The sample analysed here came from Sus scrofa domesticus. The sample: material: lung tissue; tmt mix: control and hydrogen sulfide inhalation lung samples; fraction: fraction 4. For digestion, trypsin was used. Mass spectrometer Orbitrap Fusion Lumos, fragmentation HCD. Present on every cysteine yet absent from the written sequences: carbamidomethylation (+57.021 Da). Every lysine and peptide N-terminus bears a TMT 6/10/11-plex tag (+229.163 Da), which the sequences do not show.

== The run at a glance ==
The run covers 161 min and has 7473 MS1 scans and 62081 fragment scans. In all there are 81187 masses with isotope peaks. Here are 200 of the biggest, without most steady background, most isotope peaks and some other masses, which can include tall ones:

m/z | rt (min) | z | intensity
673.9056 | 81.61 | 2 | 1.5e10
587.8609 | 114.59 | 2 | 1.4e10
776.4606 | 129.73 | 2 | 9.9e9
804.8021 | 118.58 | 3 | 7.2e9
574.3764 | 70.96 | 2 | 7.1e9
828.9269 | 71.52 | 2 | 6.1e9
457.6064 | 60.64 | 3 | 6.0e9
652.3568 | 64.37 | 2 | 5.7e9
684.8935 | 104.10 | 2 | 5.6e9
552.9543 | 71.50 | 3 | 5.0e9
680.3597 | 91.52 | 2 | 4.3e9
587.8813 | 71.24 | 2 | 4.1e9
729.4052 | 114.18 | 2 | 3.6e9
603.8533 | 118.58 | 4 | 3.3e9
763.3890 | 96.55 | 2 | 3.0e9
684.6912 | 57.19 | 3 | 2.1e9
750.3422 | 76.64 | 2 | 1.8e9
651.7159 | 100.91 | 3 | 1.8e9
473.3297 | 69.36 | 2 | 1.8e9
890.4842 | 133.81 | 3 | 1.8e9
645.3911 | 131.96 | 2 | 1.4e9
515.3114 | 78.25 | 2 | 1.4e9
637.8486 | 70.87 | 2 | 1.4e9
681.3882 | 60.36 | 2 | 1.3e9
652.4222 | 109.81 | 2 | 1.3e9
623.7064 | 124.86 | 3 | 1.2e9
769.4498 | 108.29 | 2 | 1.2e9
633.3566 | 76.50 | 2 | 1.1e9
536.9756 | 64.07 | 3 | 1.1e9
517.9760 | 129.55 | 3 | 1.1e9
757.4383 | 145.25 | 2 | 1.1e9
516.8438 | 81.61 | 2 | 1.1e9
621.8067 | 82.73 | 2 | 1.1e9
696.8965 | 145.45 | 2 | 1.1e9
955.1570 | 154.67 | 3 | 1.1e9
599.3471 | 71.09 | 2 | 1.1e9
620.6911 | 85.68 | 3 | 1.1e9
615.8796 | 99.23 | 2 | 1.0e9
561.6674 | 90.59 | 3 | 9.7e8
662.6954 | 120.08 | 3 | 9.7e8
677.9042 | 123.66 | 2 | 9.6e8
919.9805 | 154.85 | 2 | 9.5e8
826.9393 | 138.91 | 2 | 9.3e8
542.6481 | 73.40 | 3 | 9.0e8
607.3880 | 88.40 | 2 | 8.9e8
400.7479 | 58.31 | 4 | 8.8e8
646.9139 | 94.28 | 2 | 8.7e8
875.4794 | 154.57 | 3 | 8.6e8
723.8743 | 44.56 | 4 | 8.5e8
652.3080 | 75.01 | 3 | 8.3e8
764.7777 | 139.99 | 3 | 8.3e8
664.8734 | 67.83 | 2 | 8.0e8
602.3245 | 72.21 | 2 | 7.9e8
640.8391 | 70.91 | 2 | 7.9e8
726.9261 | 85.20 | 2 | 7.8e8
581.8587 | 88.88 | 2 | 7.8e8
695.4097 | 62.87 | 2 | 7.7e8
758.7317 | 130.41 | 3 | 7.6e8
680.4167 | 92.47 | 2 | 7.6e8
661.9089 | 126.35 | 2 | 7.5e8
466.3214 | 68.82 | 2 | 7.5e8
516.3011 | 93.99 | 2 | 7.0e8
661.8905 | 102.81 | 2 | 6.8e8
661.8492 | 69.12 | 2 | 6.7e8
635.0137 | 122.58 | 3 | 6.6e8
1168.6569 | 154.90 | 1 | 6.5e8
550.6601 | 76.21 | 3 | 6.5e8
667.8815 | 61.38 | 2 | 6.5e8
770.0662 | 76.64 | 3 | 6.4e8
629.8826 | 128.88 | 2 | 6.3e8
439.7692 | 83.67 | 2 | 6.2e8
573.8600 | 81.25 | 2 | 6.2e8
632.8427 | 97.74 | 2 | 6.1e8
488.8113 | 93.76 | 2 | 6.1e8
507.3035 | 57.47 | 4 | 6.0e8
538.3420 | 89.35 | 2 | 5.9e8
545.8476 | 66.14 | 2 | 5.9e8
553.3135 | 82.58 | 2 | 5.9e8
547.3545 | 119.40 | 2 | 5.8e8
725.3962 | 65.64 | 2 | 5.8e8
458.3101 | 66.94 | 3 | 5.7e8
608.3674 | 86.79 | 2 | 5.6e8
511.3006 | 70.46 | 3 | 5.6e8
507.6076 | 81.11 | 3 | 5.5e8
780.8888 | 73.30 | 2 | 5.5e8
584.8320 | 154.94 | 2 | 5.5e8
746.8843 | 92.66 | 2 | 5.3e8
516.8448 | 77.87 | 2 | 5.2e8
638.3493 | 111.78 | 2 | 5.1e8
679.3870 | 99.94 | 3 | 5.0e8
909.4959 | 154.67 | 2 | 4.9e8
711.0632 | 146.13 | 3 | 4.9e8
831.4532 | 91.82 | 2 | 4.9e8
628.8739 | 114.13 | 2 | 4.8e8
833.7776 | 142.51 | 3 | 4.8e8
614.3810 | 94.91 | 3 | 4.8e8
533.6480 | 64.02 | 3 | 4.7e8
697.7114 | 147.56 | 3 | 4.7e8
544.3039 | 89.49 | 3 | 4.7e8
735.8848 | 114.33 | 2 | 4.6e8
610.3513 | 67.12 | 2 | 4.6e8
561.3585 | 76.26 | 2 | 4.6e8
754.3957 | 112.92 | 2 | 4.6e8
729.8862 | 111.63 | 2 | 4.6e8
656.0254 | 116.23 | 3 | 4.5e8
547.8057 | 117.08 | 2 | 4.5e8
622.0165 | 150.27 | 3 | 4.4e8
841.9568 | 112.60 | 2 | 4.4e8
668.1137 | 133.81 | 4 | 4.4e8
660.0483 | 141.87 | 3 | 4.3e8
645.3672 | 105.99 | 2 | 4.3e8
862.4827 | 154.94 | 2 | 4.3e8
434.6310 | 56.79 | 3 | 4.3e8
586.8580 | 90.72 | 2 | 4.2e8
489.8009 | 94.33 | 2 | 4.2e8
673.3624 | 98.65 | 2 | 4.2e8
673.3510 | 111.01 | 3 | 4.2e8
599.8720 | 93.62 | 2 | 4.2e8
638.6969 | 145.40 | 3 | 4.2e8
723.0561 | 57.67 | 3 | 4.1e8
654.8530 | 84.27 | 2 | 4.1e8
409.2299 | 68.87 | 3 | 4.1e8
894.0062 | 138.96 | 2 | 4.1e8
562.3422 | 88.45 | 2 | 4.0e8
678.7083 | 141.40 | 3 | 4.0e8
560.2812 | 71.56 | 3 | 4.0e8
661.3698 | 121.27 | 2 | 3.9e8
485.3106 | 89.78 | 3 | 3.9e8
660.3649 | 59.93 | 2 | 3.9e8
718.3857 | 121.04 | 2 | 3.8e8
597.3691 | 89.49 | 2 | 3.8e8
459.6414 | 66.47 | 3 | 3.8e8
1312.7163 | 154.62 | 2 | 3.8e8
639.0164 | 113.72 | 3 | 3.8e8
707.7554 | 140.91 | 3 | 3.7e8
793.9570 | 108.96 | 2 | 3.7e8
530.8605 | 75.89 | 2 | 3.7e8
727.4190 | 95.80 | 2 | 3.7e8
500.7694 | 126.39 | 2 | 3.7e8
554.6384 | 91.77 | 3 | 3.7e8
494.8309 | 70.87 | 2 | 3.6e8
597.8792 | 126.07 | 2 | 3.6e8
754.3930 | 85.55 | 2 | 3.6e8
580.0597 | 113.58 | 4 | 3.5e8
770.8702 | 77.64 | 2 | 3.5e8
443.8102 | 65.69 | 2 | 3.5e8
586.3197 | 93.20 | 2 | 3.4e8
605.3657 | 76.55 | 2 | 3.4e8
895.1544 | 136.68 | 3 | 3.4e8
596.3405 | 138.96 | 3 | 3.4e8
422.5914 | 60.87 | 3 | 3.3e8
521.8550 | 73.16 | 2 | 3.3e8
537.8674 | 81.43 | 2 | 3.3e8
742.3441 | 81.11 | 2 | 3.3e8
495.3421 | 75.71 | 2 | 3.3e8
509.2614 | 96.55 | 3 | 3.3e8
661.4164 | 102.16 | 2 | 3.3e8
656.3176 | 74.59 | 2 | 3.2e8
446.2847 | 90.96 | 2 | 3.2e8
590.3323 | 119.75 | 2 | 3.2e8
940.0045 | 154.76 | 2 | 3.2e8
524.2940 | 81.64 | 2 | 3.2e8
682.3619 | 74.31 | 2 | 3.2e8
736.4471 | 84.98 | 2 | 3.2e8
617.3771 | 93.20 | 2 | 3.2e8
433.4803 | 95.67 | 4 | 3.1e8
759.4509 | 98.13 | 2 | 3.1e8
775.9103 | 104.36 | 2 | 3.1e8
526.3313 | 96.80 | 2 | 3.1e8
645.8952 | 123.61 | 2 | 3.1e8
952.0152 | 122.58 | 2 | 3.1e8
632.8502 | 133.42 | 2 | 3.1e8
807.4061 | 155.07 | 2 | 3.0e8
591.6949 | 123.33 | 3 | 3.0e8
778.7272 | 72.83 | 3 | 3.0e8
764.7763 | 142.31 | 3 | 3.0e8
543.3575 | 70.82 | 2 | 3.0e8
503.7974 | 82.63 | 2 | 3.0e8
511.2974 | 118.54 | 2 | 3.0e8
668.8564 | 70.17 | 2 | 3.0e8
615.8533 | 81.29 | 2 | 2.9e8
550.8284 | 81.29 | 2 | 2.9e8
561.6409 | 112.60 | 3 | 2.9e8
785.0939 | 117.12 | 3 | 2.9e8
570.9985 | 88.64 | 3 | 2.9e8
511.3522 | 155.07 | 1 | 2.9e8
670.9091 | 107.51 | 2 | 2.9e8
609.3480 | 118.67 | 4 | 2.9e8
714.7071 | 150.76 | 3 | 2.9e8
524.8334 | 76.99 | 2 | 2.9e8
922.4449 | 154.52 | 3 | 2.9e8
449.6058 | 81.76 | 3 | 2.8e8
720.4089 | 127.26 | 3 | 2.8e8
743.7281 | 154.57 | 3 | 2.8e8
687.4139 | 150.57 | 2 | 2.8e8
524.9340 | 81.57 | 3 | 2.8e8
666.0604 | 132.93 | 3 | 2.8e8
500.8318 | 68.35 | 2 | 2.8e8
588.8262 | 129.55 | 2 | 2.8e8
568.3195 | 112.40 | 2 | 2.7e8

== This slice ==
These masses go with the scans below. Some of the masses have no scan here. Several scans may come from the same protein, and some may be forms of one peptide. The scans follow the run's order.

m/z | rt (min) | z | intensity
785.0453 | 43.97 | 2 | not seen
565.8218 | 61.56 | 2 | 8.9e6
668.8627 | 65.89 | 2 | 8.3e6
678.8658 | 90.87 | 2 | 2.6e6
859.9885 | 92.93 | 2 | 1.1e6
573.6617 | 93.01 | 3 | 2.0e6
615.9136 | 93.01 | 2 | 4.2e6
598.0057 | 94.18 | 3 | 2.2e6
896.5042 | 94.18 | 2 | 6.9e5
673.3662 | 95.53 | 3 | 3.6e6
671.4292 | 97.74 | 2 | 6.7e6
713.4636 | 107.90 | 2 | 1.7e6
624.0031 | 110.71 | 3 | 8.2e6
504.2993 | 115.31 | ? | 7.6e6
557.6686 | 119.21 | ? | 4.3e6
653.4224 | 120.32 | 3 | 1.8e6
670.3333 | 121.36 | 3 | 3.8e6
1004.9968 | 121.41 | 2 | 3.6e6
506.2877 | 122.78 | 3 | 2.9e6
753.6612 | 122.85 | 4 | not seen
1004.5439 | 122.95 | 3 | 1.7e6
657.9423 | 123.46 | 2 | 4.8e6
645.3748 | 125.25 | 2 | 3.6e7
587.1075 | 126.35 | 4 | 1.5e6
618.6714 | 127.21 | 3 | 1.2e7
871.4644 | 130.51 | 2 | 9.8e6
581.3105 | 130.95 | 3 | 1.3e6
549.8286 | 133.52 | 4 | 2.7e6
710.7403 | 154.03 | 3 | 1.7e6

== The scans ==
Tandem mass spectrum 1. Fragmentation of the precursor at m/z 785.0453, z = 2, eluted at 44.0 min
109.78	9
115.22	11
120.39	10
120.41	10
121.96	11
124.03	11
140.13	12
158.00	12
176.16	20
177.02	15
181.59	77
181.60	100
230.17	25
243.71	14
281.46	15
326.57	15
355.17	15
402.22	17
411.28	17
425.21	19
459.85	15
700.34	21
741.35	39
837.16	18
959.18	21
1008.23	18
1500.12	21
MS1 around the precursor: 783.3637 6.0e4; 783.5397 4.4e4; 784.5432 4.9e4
Peak identities: none
Proposed peptide: unknown

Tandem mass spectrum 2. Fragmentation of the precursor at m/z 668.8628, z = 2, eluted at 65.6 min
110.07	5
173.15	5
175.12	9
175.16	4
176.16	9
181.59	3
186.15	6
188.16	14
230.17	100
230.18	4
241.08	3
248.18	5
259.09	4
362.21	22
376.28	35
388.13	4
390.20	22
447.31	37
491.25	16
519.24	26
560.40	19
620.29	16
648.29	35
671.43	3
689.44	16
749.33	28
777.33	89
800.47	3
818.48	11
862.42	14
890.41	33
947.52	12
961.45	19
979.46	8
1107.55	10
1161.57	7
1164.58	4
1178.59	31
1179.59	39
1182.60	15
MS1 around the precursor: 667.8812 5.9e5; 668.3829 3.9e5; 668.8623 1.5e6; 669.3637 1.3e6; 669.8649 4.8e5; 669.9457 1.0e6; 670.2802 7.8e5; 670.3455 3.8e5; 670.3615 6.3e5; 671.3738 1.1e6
Peak identities: 376.28: y(1) +K, 447.31: y(2) +A, 560.40: y(3) +I, 689.44: y(4) +E, 818.48: y(5) +E, 947.52: y(6) +E, 390.20: b(1) +C, 519.24: b(2) +E, 648.29: b(3) +E, 777.33: b(4) +E, 890.41: b(5) +I, 961.45: b(6) +A, 671.43: y(4)-H2O, 800.47: y(5)-H2O, 362.21: a(1), 491.25: a(2), 620.29: a(3), 749.33: a(4), 862.42: a(5), 241.08: internal EE-H2O, 259.09: internal EE, 388.13: internal EEE, 230.17: cleaved tag
Proposed peptide: CEEEIAK
ID confidence: almost certain, 99%

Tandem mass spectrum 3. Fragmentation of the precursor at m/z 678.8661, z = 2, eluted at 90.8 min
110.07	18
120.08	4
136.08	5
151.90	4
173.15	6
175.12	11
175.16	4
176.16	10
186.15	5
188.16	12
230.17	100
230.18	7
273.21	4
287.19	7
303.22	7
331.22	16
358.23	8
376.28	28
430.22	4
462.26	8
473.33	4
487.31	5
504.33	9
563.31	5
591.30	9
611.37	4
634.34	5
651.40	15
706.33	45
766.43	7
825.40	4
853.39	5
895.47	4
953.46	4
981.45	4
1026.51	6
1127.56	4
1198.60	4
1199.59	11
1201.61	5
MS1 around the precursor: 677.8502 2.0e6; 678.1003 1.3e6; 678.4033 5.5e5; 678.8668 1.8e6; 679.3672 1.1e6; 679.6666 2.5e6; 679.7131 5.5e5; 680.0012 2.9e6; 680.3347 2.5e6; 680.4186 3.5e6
Peak identities: 376.28: y(1) +K, 504.33: y(2) +Q, 651.40: y(3) +F, 766.43: y(4) +D, 895.47: y(5) +E, 1026.51: y(6) +M, 331.22: b(1) +T, 462.26: b(2) +M, 591.30: b(3) +E, 706.33: b(4) +D, 853.39: b(5) +F, 981.45: b(6) +Q, 487.31: y(2)-NH3, 303.22: a(1), 563.31: a(3), 825.40: a(5), 953.46: a(6), 120.08: imm F, 230.17: cleaved tag
Proposed peptide: TMEDFQK
ID confidence: almost certain, 99%

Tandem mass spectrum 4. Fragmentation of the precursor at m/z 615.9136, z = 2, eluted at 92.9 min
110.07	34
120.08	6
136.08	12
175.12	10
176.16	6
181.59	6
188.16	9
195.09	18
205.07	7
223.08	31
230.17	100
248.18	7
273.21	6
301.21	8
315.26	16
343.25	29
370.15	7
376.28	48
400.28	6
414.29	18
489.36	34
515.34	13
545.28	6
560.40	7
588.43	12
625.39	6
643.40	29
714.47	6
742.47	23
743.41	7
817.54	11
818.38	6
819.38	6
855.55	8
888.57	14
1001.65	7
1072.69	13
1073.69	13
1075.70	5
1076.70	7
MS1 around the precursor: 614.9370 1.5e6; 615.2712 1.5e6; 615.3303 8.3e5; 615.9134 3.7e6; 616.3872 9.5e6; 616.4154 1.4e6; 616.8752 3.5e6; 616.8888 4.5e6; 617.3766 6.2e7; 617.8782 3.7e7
Peak identities: 376.28: y(1) +K, 489.36: y(2) +I, 588.43: y(3) +V, 817.54: y(5) +TQ, 888.57: y(6) +A, 343.25: b(1) +L, 414.29: b(2) +A, 515.34: b(3) +T, 643.40: b(4) +Q, 742.47: b(5) +V, 855.55: b(6) +I, 625.39: b(4)-H2O, 315.26: a(1), 714.47: a(5), 230.17: cleaved tag
Proposed peptide: LATQVIK
ID confidence: almost certain, 99%

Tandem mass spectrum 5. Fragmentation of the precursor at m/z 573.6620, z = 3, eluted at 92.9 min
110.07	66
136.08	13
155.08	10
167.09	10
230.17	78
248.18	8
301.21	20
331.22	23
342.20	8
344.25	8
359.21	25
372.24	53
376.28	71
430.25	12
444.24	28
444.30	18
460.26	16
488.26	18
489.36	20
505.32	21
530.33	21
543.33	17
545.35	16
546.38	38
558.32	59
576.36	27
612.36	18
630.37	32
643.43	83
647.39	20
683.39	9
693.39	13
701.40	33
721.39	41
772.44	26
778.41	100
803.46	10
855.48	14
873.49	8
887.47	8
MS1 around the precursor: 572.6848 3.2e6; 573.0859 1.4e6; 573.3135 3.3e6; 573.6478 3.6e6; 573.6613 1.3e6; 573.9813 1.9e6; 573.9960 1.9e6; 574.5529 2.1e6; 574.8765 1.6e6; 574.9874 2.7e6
Peak identities: 376.28: y(1) +K, 505.32: y(2) +E, 576.36: y(3) +A, 647.39: y(4) +A, 359.21: b(1) +E, 430.25: b(2) +A, 543.33: b(3) +L, 630.37: b(4) +S, 701.40: b(5) +A, 772.44: b(6) +A, 873.49: b(7) +T, 612.36: b(4)-H2O, 683.39: b(5)-H2O, 855.48: b(7)-H2O, 331.22: a(1), 230.17: cleaved tag
Proposed peptide: EALSAATAQAAEK
ID confidence: almost certain, 99%

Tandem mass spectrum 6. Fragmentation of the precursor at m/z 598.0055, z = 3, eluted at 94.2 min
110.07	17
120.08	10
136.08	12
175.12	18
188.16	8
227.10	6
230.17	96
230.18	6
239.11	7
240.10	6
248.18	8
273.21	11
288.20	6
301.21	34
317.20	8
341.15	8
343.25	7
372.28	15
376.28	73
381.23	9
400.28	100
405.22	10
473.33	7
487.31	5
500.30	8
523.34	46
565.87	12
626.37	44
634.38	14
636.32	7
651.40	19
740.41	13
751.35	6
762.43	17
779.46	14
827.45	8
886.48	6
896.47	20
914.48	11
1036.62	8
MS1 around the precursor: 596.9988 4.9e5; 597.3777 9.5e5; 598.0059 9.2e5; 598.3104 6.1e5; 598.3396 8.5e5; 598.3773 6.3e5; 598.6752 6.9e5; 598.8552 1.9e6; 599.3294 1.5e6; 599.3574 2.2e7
Peak identities: 376.28: y(1) +K, 523.34: y(2) +F, 651.40: y(3) +Q, 779.46: y(4) +Q, 301.21: b(1) +A, 400.28: b(2) +V, 626.37: b(4) +PE, 740.41: b(5) +N, 827.45: b(6) +S, 914.48: b(7) +S, 634.38: y(3)-NH3, 762.43: y(4)-NH3, 896.47: b(7)-H2O, 273.21: a(1), 372.28: a(2), 886.48: a(7), 227.10: internal PE, 341.15: internal PEN, 120.08: imm F, 230.17: cleaved tag
Proposed peptide: AVPENSSVQQFK
ID confidence: almost certain, 99%

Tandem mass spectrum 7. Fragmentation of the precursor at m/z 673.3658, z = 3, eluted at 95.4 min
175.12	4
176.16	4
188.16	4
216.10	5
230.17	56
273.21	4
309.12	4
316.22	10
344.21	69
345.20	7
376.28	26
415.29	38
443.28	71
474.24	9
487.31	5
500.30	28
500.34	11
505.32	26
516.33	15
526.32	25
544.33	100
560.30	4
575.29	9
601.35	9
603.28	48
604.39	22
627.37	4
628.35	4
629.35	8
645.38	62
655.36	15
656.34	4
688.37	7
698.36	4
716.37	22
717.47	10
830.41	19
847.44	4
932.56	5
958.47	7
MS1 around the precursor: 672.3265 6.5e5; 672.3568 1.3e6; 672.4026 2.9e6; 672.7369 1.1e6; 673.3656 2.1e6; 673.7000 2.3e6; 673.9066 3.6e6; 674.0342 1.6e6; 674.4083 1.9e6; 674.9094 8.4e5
Peak identities: 376.28: y(1) +K, 505.32: y(2) +E, 604.39: y(3) +V, 717.47: y(4) +L, 932.56: y(6) +SQ, 345.20: b(1) +D, 474.24: b(2) +E, 603.28: b(3) +E, 716.37: b(4) +I, 830.41: b(5) +N, 958.47: b(6) +Q, 487.31: y(2)-H2O, 698.36: b(4)-H2O, 575.29: a(3), 688.37: a(4), 230.17: cleaved tag
Proposed peptide: DEEINQQSQLVEK
ID confidence: almost certain, 99%

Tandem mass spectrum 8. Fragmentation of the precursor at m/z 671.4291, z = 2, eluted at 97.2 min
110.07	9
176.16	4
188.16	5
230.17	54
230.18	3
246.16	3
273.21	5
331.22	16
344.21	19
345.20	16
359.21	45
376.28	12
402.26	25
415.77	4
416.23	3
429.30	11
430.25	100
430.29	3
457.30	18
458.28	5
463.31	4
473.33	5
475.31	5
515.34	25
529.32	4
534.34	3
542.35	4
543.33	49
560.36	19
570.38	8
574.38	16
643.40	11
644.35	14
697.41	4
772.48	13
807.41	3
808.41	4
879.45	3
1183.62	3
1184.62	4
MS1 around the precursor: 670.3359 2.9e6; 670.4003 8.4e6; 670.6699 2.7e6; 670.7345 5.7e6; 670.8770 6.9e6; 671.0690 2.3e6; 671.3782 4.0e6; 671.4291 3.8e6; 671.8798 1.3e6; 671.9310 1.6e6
Peak identities: 376.28: y(1) +K, 574.38: y(3) +PT, 772.48: y(5) +PT, 344.21: b(1) +N, 457.30: b(2) +I, 570.38: b(3) +I, 429.30: a(2), 230.17: cleaved tag
Proposed peptide: NIIPTPTK
ID confidence: about even, 60%
Alternative assignments: NLLPTPTK, less likely, 15%; NILPTPTK, less likely, 15%
Leucine and isoleucine cannot be told apart here.
Probable co-eluting peptide: DLADYASK (2+, m/z 670.88): 458.28: b(2), 463.31: y(2), 529.32: b(3), 534.34: y(3), 644.35: b(4), 697.41: y(4), 807.41: b(5)

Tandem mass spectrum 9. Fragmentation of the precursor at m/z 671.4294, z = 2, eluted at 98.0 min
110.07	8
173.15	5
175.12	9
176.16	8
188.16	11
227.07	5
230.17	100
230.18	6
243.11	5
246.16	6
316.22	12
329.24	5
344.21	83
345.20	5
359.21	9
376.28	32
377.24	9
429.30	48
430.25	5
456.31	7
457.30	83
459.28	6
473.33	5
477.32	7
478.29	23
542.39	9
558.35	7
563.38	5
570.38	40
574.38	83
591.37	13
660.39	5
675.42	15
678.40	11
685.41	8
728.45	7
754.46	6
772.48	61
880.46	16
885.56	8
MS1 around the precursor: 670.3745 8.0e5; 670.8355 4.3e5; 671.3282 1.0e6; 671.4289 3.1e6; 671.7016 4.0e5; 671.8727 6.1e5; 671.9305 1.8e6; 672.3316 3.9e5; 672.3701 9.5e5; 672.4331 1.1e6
Peak identities: 376.28: y(1) +K, 477.32: y(2) +T, 574.38: y(3) +P, 675.42: y(4) +T, 772.48: y(5) +P, 885.56: y(6) +I, 344.21: b(1) +N, 457.30: b(2) +I, 570.38: b(3) +I, 754.46: y(5)-H2O, 316.22: a(1), 429.30: a(2), 542.39: a(3), 230.17: cleaved tag
Proposed peptide: NIIPTPTK
ID confidence: more likely than not, 65%
Alternative assignments: NLLPTPTK, less likely, 15%; NILPTPTK, less likely, 15%
Leucine and isoleucine cannot be told apart here.

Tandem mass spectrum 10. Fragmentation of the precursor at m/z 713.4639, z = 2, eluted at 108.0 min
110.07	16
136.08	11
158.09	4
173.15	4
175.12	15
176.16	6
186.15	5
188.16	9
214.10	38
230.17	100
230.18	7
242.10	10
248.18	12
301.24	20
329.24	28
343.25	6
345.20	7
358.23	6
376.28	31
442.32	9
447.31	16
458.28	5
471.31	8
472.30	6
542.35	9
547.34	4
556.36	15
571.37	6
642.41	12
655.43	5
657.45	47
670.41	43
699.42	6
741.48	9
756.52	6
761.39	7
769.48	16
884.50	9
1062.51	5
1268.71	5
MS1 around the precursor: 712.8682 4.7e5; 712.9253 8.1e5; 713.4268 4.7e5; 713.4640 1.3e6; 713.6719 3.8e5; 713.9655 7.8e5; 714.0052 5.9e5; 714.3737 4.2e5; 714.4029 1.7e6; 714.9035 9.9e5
Peak identities: 376.28: y(1) +K, 447.31: y(2) +A, 657.45: y(4) +PL, 756.52: y(5) +V, 329.24: b(1) +V, 442.32: b(2) +I, 556.36: b(3) +N, 670.41: b(4) +N, 769.48: b(5) +V, 301.24: a(1), 642.41: a(4), 741.48: a(5), 230.17: cleaved tag
Proposed peptide: VINNVPLAK
ID confidence: almost certain, 99%

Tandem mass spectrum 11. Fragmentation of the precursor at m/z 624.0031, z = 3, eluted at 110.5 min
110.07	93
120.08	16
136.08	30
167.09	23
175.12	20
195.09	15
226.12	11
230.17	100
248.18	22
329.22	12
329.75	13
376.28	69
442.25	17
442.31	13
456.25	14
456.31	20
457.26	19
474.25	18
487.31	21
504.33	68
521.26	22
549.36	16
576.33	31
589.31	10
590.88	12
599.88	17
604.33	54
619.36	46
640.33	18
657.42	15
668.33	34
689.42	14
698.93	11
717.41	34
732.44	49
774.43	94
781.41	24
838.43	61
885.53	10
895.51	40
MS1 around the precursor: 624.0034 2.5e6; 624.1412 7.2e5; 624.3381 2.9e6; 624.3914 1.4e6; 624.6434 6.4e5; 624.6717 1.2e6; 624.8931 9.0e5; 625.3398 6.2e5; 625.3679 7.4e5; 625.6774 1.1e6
Peak identities: 376.28: y(1) +K, 504.33: y(2) +Q, 619.36: y(3) +D, 732.44: y(4) +L, 895.51: y(5) +Y, 521.26: b(3) +SM[+15.9949]G, 668.33: b(4) +F, 781.41: b(5) +I, 838.43: b(6) +G, 487.31: y(2)-NH3, 457.26: b(3)-CH4SO, 604.33: b(4)-CH4SO, 717.41: b(5)-CH4SO, 774.43: b(6)-CH4SO, 640.33: a(4), 167.09: internal GH-CO, 195.09: internal GH, 110.07: imm H, 120.08: imm F, 136.08: imm Y, 230.17: cleaved tag
Proposed peptide: SM[+15.9949]GFIGHYLDQK
ID confidence: almost certain, 99%

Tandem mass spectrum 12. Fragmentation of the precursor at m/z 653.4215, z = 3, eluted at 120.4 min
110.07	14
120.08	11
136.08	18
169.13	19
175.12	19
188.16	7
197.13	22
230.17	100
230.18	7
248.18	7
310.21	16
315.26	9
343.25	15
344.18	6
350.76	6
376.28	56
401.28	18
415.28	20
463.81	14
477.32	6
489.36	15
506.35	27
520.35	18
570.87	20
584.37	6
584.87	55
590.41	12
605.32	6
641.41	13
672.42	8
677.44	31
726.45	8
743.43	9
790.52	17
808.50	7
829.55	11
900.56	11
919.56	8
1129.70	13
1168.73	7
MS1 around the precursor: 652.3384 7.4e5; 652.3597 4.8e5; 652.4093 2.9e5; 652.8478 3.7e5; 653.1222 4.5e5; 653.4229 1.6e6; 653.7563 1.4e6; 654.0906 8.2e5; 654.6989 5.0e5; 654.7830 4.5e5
Peak identities: 376.28: y(1) +K, 489.36: y(2) +L, 590.41: y(3) +T, 677.44: y(4) +S, 790.52: y(5) +I, 919.56: y(6) +E, 1129.70: y(8) +PL, 808.50: y(10) 2+ +KE, 343.25: b(1) +I, 350.76: b(2) 2+ +K, 829.55: b(3) +E, 415.28: b(3) 2+, 463.81: b(4) 2+ +P, 520.35: b(5) 2+ +L, 1168.73: b(6) +E, 584.87: b(6) 2+, 641.41: b(7) 2+ +I, 726.45: b(9)-H2O 2+, 315.26: a(1), 230.17: cleaved tag
Proposed peptide: IKEPLEISTLK
ID confidence: almost certain, 99%

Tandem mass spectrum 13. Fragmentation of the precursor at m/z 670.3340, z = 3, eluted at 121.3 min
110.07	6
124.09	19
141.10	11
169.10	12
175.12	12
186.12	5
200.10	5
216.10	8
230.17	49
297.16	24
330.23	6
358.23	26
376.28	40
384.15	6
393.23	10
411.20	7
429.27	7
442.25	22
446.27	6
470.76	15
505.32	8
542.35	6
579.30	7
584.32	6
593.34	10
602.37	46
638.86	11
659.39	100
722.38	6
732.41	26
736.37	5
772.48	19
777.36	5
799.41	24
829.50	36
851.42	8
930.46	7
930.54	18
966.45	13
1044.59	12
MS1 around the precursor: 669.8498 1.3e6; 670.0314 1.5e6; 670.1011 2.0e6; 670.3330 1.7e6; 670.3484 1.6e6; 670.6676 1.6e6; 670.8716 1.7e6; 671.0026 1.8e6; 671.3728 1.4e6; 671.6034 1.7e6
Peak identities: 175.12: y(1) +R, 446.27: y(4) +TVA, 593.34: y(5) +F, 722.38: y(6) +E, 851.42: y(7) +E, 966.45: y(8) +D, 358.23: b(1) +Q, 584.32: b(3) +PE, 799.41: b(6) +GTG, 930.46: b(7) +M, 330.23: a(1), 230.17: cleaved tag
Proposed peptide: QPEGTGMIDEEFTVAR
ID confidence: almost certain, 99%

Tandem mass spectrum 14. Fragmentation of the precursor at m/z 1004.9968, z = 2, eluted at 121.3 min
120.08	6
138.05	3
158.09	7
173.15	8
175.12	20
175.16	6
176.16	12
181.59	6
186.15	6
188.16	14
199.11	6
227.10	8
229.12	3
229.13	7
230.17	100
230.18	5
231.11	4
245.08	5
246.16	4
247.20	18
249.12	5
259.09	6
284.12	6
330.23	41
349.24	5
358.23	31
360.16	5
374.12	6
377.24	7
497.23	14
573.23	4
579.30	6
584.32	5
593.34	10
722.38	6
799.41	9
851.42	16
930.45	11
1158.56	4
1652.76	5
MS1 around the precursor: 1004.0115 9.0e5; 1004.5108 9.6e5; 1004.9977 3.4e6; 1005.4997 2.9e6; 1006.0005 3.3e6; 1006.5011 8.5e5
The same neutral mass as scan 13, in a different charge state and at about the same time. The peaks in common include scan 13's b(1), b(3), b(6), b(7), y(1), y(5), y(6) and y(7).
Peak identities: 175.12: y(1) +R, 246.16: y(2) +A, 593.34: y(5) +FTV, 722.38: y(6) +E, 851.42: y(7) +E, 358.23: b(1) +Q, 584.32: b(3) +PE, 799.41: b(6) +GTG, 930.45: b(7) +M, 1158.56: b(9) +ID, 158.09: y(1)-NH3, 229.13: y(2)-NH3, 330.23: a(1), 284.12: internal PEG, 360.16: internal MID, 374.12: internal DEE, 573.23: internal PEGTGM, 120.08: imm F, 230.17: cleaved tag
Proposed peptide: QPEGTGMIDEEFTVAR
ID confidence: almost certain, 99%

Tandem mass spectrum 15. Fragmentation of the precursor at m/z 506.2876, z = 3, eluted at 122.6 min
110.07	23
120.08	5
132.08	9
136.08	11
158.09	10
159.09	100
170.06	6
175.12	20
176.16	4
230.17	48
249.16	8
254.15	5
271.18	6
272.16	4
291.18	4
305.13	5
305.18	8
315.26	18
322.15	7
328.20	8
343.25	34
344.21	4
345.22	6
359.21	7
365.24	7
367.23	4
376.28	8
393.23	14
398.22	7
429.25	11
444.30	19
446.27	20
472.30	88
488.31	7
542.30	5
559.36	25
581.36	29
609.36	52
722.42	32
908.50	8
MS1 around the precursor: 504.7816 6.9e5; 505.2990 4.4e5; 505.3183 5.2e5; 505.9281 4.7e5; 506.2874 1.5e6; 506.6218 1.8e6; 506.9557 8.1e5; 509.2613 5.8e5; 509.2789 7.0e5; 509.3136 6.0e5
Peak identities: 175.12: y(1) +R, 345.22: y(3) +GL, 446.27: y(4) +T, 559.36: y(5) +I, 722.42: y(6) +Y, 908.50: y(7) +W, 343.25: b(1) +L, 472.30: b(2) +E, 609.36: b(3) +H, 305.18: b(3) 2+, 398.22: b(4) 2+ +W, 158.09: y(1)-NH3, 271.18: y(2)-NH3, 328.20: y(3)-NH3, 429.25: y(4)-NH3, 315.26: a(1), 444.30: a(2), 581.36: a(3), 254.15: internal ITG-H2O, 272.16: internal ITG, 110.07: imm H, 136.08: imm Y, 159.09: imm W, 230.17: cleaved tag
Proposed peptide: LEHWYITGLR
ID confidence: almost certain, 99%

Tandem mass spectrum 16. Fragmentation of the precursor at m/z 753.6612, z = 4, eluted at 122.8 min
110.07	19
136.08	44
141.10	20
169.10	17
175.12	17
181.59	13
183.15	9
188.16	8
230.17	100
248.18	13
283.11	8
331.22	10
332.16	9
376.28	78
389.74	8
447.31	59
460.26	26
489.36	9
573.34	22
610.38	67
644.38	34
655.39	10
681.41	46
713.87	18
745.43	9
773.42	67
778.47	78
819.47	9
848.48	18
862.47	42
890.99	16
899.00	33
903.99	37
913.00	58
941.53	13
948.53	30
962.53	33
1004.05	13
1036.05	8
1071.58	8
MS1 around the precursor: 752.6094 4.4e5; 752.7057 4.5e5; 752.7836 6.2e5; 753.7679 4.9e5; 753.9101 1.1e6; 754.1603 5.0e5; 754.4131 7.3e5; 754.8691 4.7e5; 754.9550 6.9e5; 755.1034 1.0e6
Peak identities: 376.28: y(1) +K, 447.31: y(2) +A, 610.38: y(3) +Y, 681.41: y(4) +A, 778.47: y(5) +P, 389.74: y(5) 2+, 941.53: y(6) +Y, 1071.58: y(17) 2+, 331.22: b(1) +T, 460.26: b(2) +E, 573.34: b(3) +L, 644.38: b(4) +A, 773.42: b(5) +E, 655.39: b(10) 2+, 862.47: b(14) 2+, 913.00: b(15) 2+ +T, 962.53: b(16) 2+ +V, 1036.05: b(17) 2+ +M[+15.9949], 745.43: b(12)-H2O 2+, 903.99: b(15)-H2O 2+, 141.10: internal PA-CO, 169.10: internal PA, 332.16: internal YPA, 136.08: imm Y, 230.17: cleaved tag
Proposed peptide: TELAEPIAVRPTSETVM[+15.9949]YPAYAK
ID confidence: almost certain, 99%

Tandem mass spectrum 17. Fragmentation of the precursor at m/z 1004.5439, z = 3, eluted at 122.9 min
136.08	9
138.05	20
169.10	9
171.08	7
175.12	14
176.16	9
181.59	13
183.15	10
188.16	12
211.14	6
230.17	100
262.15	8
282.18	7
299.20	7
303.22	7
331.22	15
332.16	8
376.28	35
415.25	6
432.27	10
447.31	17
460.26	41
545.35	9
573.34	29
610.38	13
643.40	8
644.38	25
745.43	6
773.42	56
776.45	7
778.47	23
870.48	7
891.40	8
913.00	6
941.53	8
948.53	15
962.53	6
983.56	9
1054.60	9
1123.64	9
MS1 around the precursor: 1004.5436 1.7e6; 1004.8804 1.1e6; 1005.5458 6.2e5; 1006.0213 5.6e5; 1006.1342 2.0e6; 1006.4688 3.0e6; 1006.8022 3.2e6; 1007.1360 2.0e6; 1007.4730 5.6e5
Same neutral mass as scan 16, in a different charge state and at about the same time. Shared peaks include that scan's b(5), b(15) 2+, b(16) 2+, y(1), y(2), y(3), y(5) and y(6).
Peak identities: 376.28: y(1) +K, 447.31: y(2) +A, 610.38: y(3) +Y, 778.47: y(5) +PA, 941.53: y(6) +Y, 331.22: b(1) +T, 460.26: b(2) +E, 573.34: b(3) +L, 644.38: b(4) +A, 773.42: b(5) +E, 870.48: b(6) +P, 983.56: b(7) +I, 1054.60: b(8) +A, 913.00: b(15) 2+, 962.53: b(16) 2+ +V, 1123.64: y(8)-CH4SO, 745.43: b(12)-H2O 2+, 303.22: a(1), 432.27: a(2), 545.35: a(3), 169.10: internal PA, 183.15: internal PI-CO, 211.14: internal PI, 282.18: internal PIA, 332.16: internal YPA, 136.08: imm Y, 230.17: cleaved tag
Proposed peptide: TELAEPIAVRPTSETVM[+15.9949]YPAYAK
ID confidence: almost certain, 99%

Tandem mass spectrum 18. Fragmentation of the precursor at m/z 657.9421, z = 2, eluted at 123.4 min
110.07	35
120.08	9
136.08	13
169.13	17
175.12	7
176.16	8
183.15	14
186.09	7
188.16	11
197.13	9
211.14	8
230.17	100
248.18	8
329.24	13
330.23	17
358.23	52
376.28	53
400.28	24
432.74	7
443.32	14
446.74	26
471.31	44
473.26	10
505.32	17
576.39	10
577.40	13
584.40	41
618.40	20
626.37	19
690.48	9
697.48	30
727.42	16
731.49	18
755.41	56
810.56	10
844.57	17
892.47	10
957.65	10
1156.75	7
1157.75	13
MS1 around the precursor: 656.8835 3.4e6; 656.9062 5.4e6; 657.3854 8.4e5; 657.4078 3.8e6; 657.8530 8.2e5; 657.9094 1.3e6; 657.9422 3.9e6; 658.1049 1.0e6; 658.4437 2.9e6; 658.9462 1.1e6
Peak identities: 376.28: y(1) +K, 505.32: y(2) +E, 618.40: y(3) +L, 731.49: y(4) +L, 844.57: y(5) +I, 957.65: y(6) +I, 358.23: b(1) +Q, 471.31: b(2) +I, 584.40: b(3) +I, 697.48: b(4) +L, 810.56: b(5) +L, 330.23: a(1), 443.32: a(2), 230.17: cleaved tag
Proposed peptide: QIILLEK
ID confidence: almost certain, 99%

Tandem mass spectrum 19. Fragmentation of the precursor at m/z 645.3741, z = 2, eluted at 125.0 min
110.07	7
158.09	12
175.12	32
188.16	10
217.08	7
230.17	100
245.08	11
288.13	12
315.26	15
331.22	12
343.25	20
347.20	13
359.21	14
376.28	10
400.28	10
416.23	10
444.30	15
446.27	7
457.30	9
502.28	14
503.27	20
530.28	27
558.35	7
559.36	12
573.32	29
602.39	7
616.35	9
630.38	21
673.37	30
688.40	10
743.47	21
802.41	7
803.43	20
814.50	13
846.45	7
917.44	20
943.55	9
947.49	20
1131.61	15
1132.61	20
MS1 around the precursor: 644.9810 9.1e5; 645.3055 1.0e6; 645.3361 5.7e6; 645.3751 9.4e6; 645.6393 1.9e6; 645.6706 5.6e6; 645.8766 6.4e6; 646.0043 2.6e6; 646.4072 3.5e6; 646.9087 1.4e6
Peak identities: 175.12: y(1) +R, 347.20: y(3) +TA, 846.45: y(7), 947.49: y(8) +T, 343.25: b(1) +I, 444.30: b(2) +T, 630.38: b(3) +W, 743.47: b(4) +L, 814.50: b(5) +A, 943.55: b(6) +E, 158.09: y(1)-NH3, 315.26: a(1), 602.39: a(3), 230.17: cleaved tag
Proposed peptide: ITWLAETAR
ID confidence: almost certain, 99%

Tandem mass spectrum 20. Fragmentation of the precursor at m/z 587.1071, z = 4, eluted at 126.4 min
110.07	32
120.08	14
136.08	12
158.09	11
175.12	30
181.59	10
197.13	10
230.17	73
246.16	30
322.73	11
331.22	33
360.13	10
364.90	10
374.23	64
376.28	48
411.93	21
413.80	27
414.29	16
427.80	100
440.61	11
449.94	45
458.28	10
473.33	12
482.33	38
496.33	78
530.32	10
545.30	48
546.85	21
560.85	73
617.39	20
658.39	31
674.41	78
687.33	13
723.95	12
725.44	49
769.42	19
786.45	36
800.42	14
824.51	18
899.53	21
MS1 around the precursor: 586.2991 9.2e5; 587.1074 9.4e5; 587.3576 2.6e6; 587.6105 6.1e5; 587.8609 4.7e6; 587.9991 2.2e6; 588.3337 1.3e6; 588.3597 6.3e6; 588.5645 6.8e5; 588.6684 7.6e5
Peak identities: 175.12: y(1) +R, 246.16: y(2) +A, 545.30: y(5) +GLE, 658.39: y(6) +L, 786.45: y(7) +Q, 899.53: y(8) +L, 322.73: b(2) 2+ +GK, 427.80: b(4) 2+ +PL, 496.33: b(5) 2+ +H, 331.22: b(5) 3+, 560.85: b(6) 2+ +E, 374.23: b(6) 3+, 617.39: b(7) 2+ +L, 411.93: b(7) 3+, 674.41: b(8) 2+ +N, 449.94: b(8) 3+, 723.95: b(9) 2+ +V, 158.09: y(1)-NH3, 769.42: y(7)-NH3, 110.07: imm H, 230.17: cleaved tag
Proposed peptide: GKPLHELNVLQLGLEAR
ID confidence: almost certain, 99%

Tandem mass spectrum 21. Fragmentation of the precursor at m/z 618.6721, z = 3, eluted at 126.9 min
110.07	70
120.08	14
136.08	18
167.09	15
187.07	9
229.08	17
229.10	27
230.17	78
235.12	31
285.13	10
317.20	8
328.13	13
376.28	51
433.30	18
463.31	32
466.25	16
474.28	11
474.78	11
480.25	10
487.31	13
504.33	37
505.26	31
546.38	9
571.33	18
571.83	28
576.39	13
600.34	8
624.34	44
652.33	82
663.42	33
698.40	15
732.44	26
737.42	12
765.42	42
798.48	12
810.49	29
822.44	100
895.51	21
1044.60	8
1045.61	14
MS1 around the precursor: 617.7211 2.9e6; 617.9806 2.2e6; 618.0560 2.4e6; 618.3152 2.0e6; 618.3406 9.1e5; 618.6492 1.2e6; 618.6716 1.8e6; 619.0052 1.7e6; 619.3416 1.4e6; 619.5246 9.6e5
Against scan 11, the neutral mass is about 15.99 Da lighter. Shared peaks include scan 11's y(1), y(2), y(4) and y(5). Moved by the same mass: scan 11's b(3) to 505.26, b(4) to 652.33, b(5) to 765.42, b(6) to 822.44.
Peak identities: 376.28: y(1) +K, 504.33: y(2) +Q, 732.44: y(4) +LD, 895.51: y(5) +Y, 317.20: b(1) +S, 505.26: b(3) +MG, 652.33: b(4) +F, 765.42: b(5) +I, 822.44: b(6) +G, 480.25: b(7) 2+ +H, 487.31: y(2)-NH3, 624.34: a(4), 737.42: a(5), 110.07: imm H, 120.08: imm F, 136.08: imm Y, 230.17: cleaved tag
Proposed peptide: SMGFIGHYLDQK
ID confidence: almost certain, 99%

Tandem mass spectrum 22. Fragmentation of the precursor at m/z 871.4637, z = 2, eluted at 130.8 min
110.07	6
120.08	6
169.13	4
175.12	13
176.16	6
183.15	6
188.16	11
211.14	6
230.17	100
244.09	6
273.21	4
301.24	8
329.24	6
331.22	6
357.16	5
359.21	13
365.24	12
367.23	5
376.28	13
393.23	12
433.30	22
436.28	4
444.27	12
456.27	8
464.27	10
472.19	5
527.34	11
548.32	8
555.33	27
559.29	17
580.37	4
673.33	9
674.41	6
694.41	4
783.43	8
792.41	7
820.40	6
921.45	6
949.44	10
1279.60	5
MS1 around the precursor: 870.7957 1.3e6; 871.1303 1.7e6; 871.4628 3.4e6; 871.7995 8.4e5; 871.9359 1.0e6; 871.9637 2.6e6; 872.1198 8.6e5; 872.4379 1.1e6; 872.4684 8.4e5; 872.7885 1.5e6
Peak identities: 376.28: y(1) +K, 433.30: y(2) +G, 580.37: y(3) +F, 694.41: y(4) +N, 329.24: b(1) +V, 444.27: b(2) +D, 559.29: b(3) +D, 673.33: b(4) +N, 820.40: b(5) +F, 949.44: b(6) +E, 301.24: a(1), 792.41: a(5), 921.45: a(6), 120.08: imm F, 230.17: cleaved tag
Proposed peptide: VDDNFEVNFGK
ID confidence: almost certain, 99%

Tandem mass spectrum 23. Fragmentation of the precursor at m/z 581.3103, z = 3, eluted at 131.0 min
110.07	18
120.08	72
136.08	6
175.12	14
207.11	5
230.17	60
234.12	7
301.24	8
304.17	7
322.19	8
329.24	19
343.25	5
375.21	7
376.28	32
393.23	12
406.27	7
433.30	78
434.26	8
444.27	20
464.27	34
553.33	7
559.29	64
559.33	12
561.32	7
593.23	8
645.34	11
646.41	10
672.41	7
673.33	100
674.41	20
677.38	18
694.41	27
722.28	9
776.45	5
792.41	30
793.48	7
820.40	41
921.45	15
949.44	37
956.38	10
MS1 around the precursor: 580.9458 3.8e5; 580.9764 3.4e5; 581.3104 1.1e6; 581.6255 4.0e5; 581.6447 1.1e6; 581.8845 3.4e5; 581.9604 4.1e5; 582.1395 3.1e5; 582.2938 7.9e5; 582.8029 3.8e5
Same neutral mass as scan 22, in a different charge state and at about the same time. Recurring here: that scan's b(2), b(3), b(4), b(5), b(6), y(1), y(2) and y(4).
Peak identities: 376.28: y(1) +K, 433.30: y(2) +G, 694.41: y(4) +NF, 793.48: y(5) +V, 329.24: b(1) +V, 444.27: b(2) +D, 559.29: b(3) +D, 673.33: b(4) +N, 820.40: b(5) +F, 949.44: b(6) +E, 677.38: y(4)-NH3, 776.45: y(5)-NH3, 301.24: a(1), 645.34: a(4), 792.41: a(5), 921.45: a(6), 120.08: imm F, 230.17: cleaved tag
Proposed peptide: VDDNFEVNFGK
ID confidence: almost certain, 99%

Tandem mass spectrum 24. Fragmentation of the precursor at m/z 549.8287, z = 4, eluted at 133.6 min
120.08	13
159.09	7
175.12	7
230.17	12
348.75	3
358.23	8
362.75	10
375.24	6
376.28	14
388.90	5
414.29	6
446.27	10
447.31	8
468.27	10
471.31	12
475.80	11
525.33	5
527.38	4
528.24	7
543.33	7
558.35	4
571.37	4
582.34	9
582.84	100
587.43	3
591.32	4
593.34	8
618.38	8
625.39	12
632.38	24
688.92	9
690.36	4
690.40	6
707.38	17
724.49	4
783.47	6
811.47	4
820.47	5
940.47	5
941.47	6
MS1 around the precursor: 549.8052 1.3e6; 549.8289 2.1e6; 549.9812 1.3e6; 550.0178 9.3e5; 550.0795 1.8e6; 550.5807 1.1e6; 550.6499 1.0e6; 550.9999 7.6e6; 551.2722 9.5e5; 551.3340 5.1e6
Peak identities: 175.12: y(1) +R, 375.24: y(3) +SL, 446.27: y(4) +A, 593.34: y(5) +F, 707.38: y(6) +N, 820.47: y(7) +I, 587.43: b(1) +K, 724.49: b(2) +H, 362.75: b(2) 2+, 475.80: b(4) 2+ +PE, 525.33: b(5) 2+ +V, 582.84: b(6) 2+ +D, 388.90: b(6) 3+, 632.38: b(7) 2+ +V, 688.92: b(8) 2+ +L, 690.36: y(6)-NH3, 120.08: imm F, 230.17: cleaved tag
Proposed peptide: KHPEVDVLINFASLR
ID confidence: almost certain, 99%

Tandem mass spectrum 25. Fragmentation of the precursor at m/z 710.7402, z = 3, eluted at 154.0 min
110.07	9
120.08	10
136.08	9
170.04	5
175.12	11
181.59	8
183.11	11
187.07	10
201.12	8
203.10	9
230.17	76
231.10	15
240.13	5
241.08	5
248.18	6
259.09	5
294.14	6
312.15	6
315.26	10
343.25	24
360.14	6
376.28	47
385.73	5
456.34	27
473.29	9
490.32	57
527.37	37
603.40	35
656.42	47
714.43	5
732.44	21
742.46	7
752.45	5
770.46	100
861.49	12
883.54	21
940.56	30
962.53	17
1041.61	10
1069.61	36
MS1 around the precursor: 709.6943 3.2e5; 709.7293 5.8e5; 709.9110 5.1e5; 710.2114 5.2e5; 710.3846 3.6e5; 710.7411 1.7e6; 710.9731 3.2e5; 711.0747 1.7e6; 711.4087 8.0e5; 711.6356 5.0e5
Peak identities: 376.28: y(1) +K, 490.32: y(2) +N, 603.40: y(3) +L, 732.44: y(4) +E, 861.49: y(5) +E, 962.53: y(6) +T, 343.25: b(1) +I, 456.34: b(2) +L, 527.37: b(3) +A, 656.42: b(4) +E, 770.46: b(5) +N, 883.54: b(6) +L, 940.56: b(7) +G, 1069.61: b(8) +E, 473.29: y(2)-NH3, 714.43: y(4)-H2O, 752.45: b(5)-H2O, 315.26: a(1), 742.46: a(5), 1041.61: a(8), 183.11: internal VT-H2O, 187.07: internal GE, 201.12: internal VT, 203.10: internal TE-CO, 231.10: internal TE, 241.08: internal EE-H2O, 259.09: internal EE, 360.14: internal TEE, 230.17: cleaved tag
Proposed peptide: ILAENLGEVTEELNK
ID confidence: almost certain, 99%

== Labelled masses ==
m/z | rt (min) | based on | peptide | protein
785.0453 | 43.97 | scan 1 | no label | -
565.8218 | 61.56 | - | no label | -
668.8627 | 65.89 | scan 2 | CEEEIAK | KIF5B
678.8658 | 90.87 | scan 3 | TMEDFQK | EPRS1
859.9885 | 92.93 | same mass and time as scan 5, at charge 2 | EALSAATAQAAEK | VPS13C
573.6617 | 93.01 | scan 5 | EALSAATAQAAEK | VPS13C
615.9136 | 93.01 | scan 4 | LATQVIK | VPS13C
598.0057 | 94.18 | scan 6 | AVPENSSVQQFK | UBQLN1
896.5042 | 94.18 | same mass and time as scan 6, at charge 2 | AVPENSSVQQFK | UBQLN1
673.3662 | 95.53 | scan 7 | DEEINQQSQLVEK | KIF5B
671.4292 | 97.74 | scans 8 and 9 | NIIPTPTK (I or L uncertain) | HMGCL
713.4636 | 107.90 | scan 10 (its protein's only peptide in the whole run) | VINNVPLAK | CEP57 (rests on one peptide)
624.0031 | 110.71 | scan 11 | SM[+15.9949]GFIGHYLDQK | ACLY
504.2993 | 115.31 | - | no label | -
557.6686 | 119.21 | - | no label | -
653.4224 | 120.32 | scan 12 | IKEPLEISTLK | VPS13C
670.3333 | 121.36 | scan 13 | QPEGTGMIDEEFTVAR | KIF5B
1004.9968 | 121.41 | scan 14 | QPEGTGMIDEEFTVAR | KIF5B
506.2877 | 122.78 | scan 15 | LEHWYITGLR | VPS13C
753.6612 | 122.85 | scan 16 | TELAEPIAVRPTSETVM[+15.9949]YPAYAK | EPRS1
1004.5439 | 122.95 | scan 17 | TELAEPIAVRPTSETVM[+15.9949]YPAYAK | EPRS1
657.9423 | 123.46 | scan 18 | QIILLEK | VPS13C
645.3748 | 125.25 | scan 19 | ITWLAETAR | EPRS1
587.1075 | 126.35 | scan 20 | GKPLHELNVLQLGLEAR | VPS13C
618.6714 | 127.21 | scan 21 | SMGFIGHYLDQK | ACLY
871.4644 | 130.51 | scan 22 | VDDNFEVNFGK | VPS13C
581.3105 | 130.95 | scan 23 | VDDNFEVNFGK | VPS13C
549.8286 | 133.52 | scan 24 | KHPEVDVLINFASLR | ACLY
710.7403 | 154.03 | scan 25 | ILAENLGEVTEELNK | VPS13C

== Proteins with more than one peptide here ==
- Scans 2, 7, 13 and 14: 3 peptides of Kinesin-like protein (KIF5B, F1RWC5). These scans cover residues 421-427, 436-448 and 576-591 of its 963 residues.
- Scans 3, 16, 17 and 19: 3 peptides of Bifunctional glutamate/proline--tRNA ligase (EPRS1, A0A8D1MZQ5). These scans cover residues 639-647, 1142-1164 and 1461-1467 of its 1544 residues.
- Scans 4, 5, 12, 15, 18, 20, 22, 23 and 25: 8 peptides of Vacuolar protein sorting 13 homolog C (VPS13C, A0A4X1TU28). These scans cover residues 186-192, 579-588, 1214-1226, 1368-1382, 1393-1403, 1449-1465, 3138-3144 and 3160-3170 of its 3757 residues.
- Scans 11, 21 and 24: 2 peptides of ATP-citrate synthase (ACLY, A0A0B8RW53). These scans cover residues 562-576 and 1066-1077 of its 1101 residues.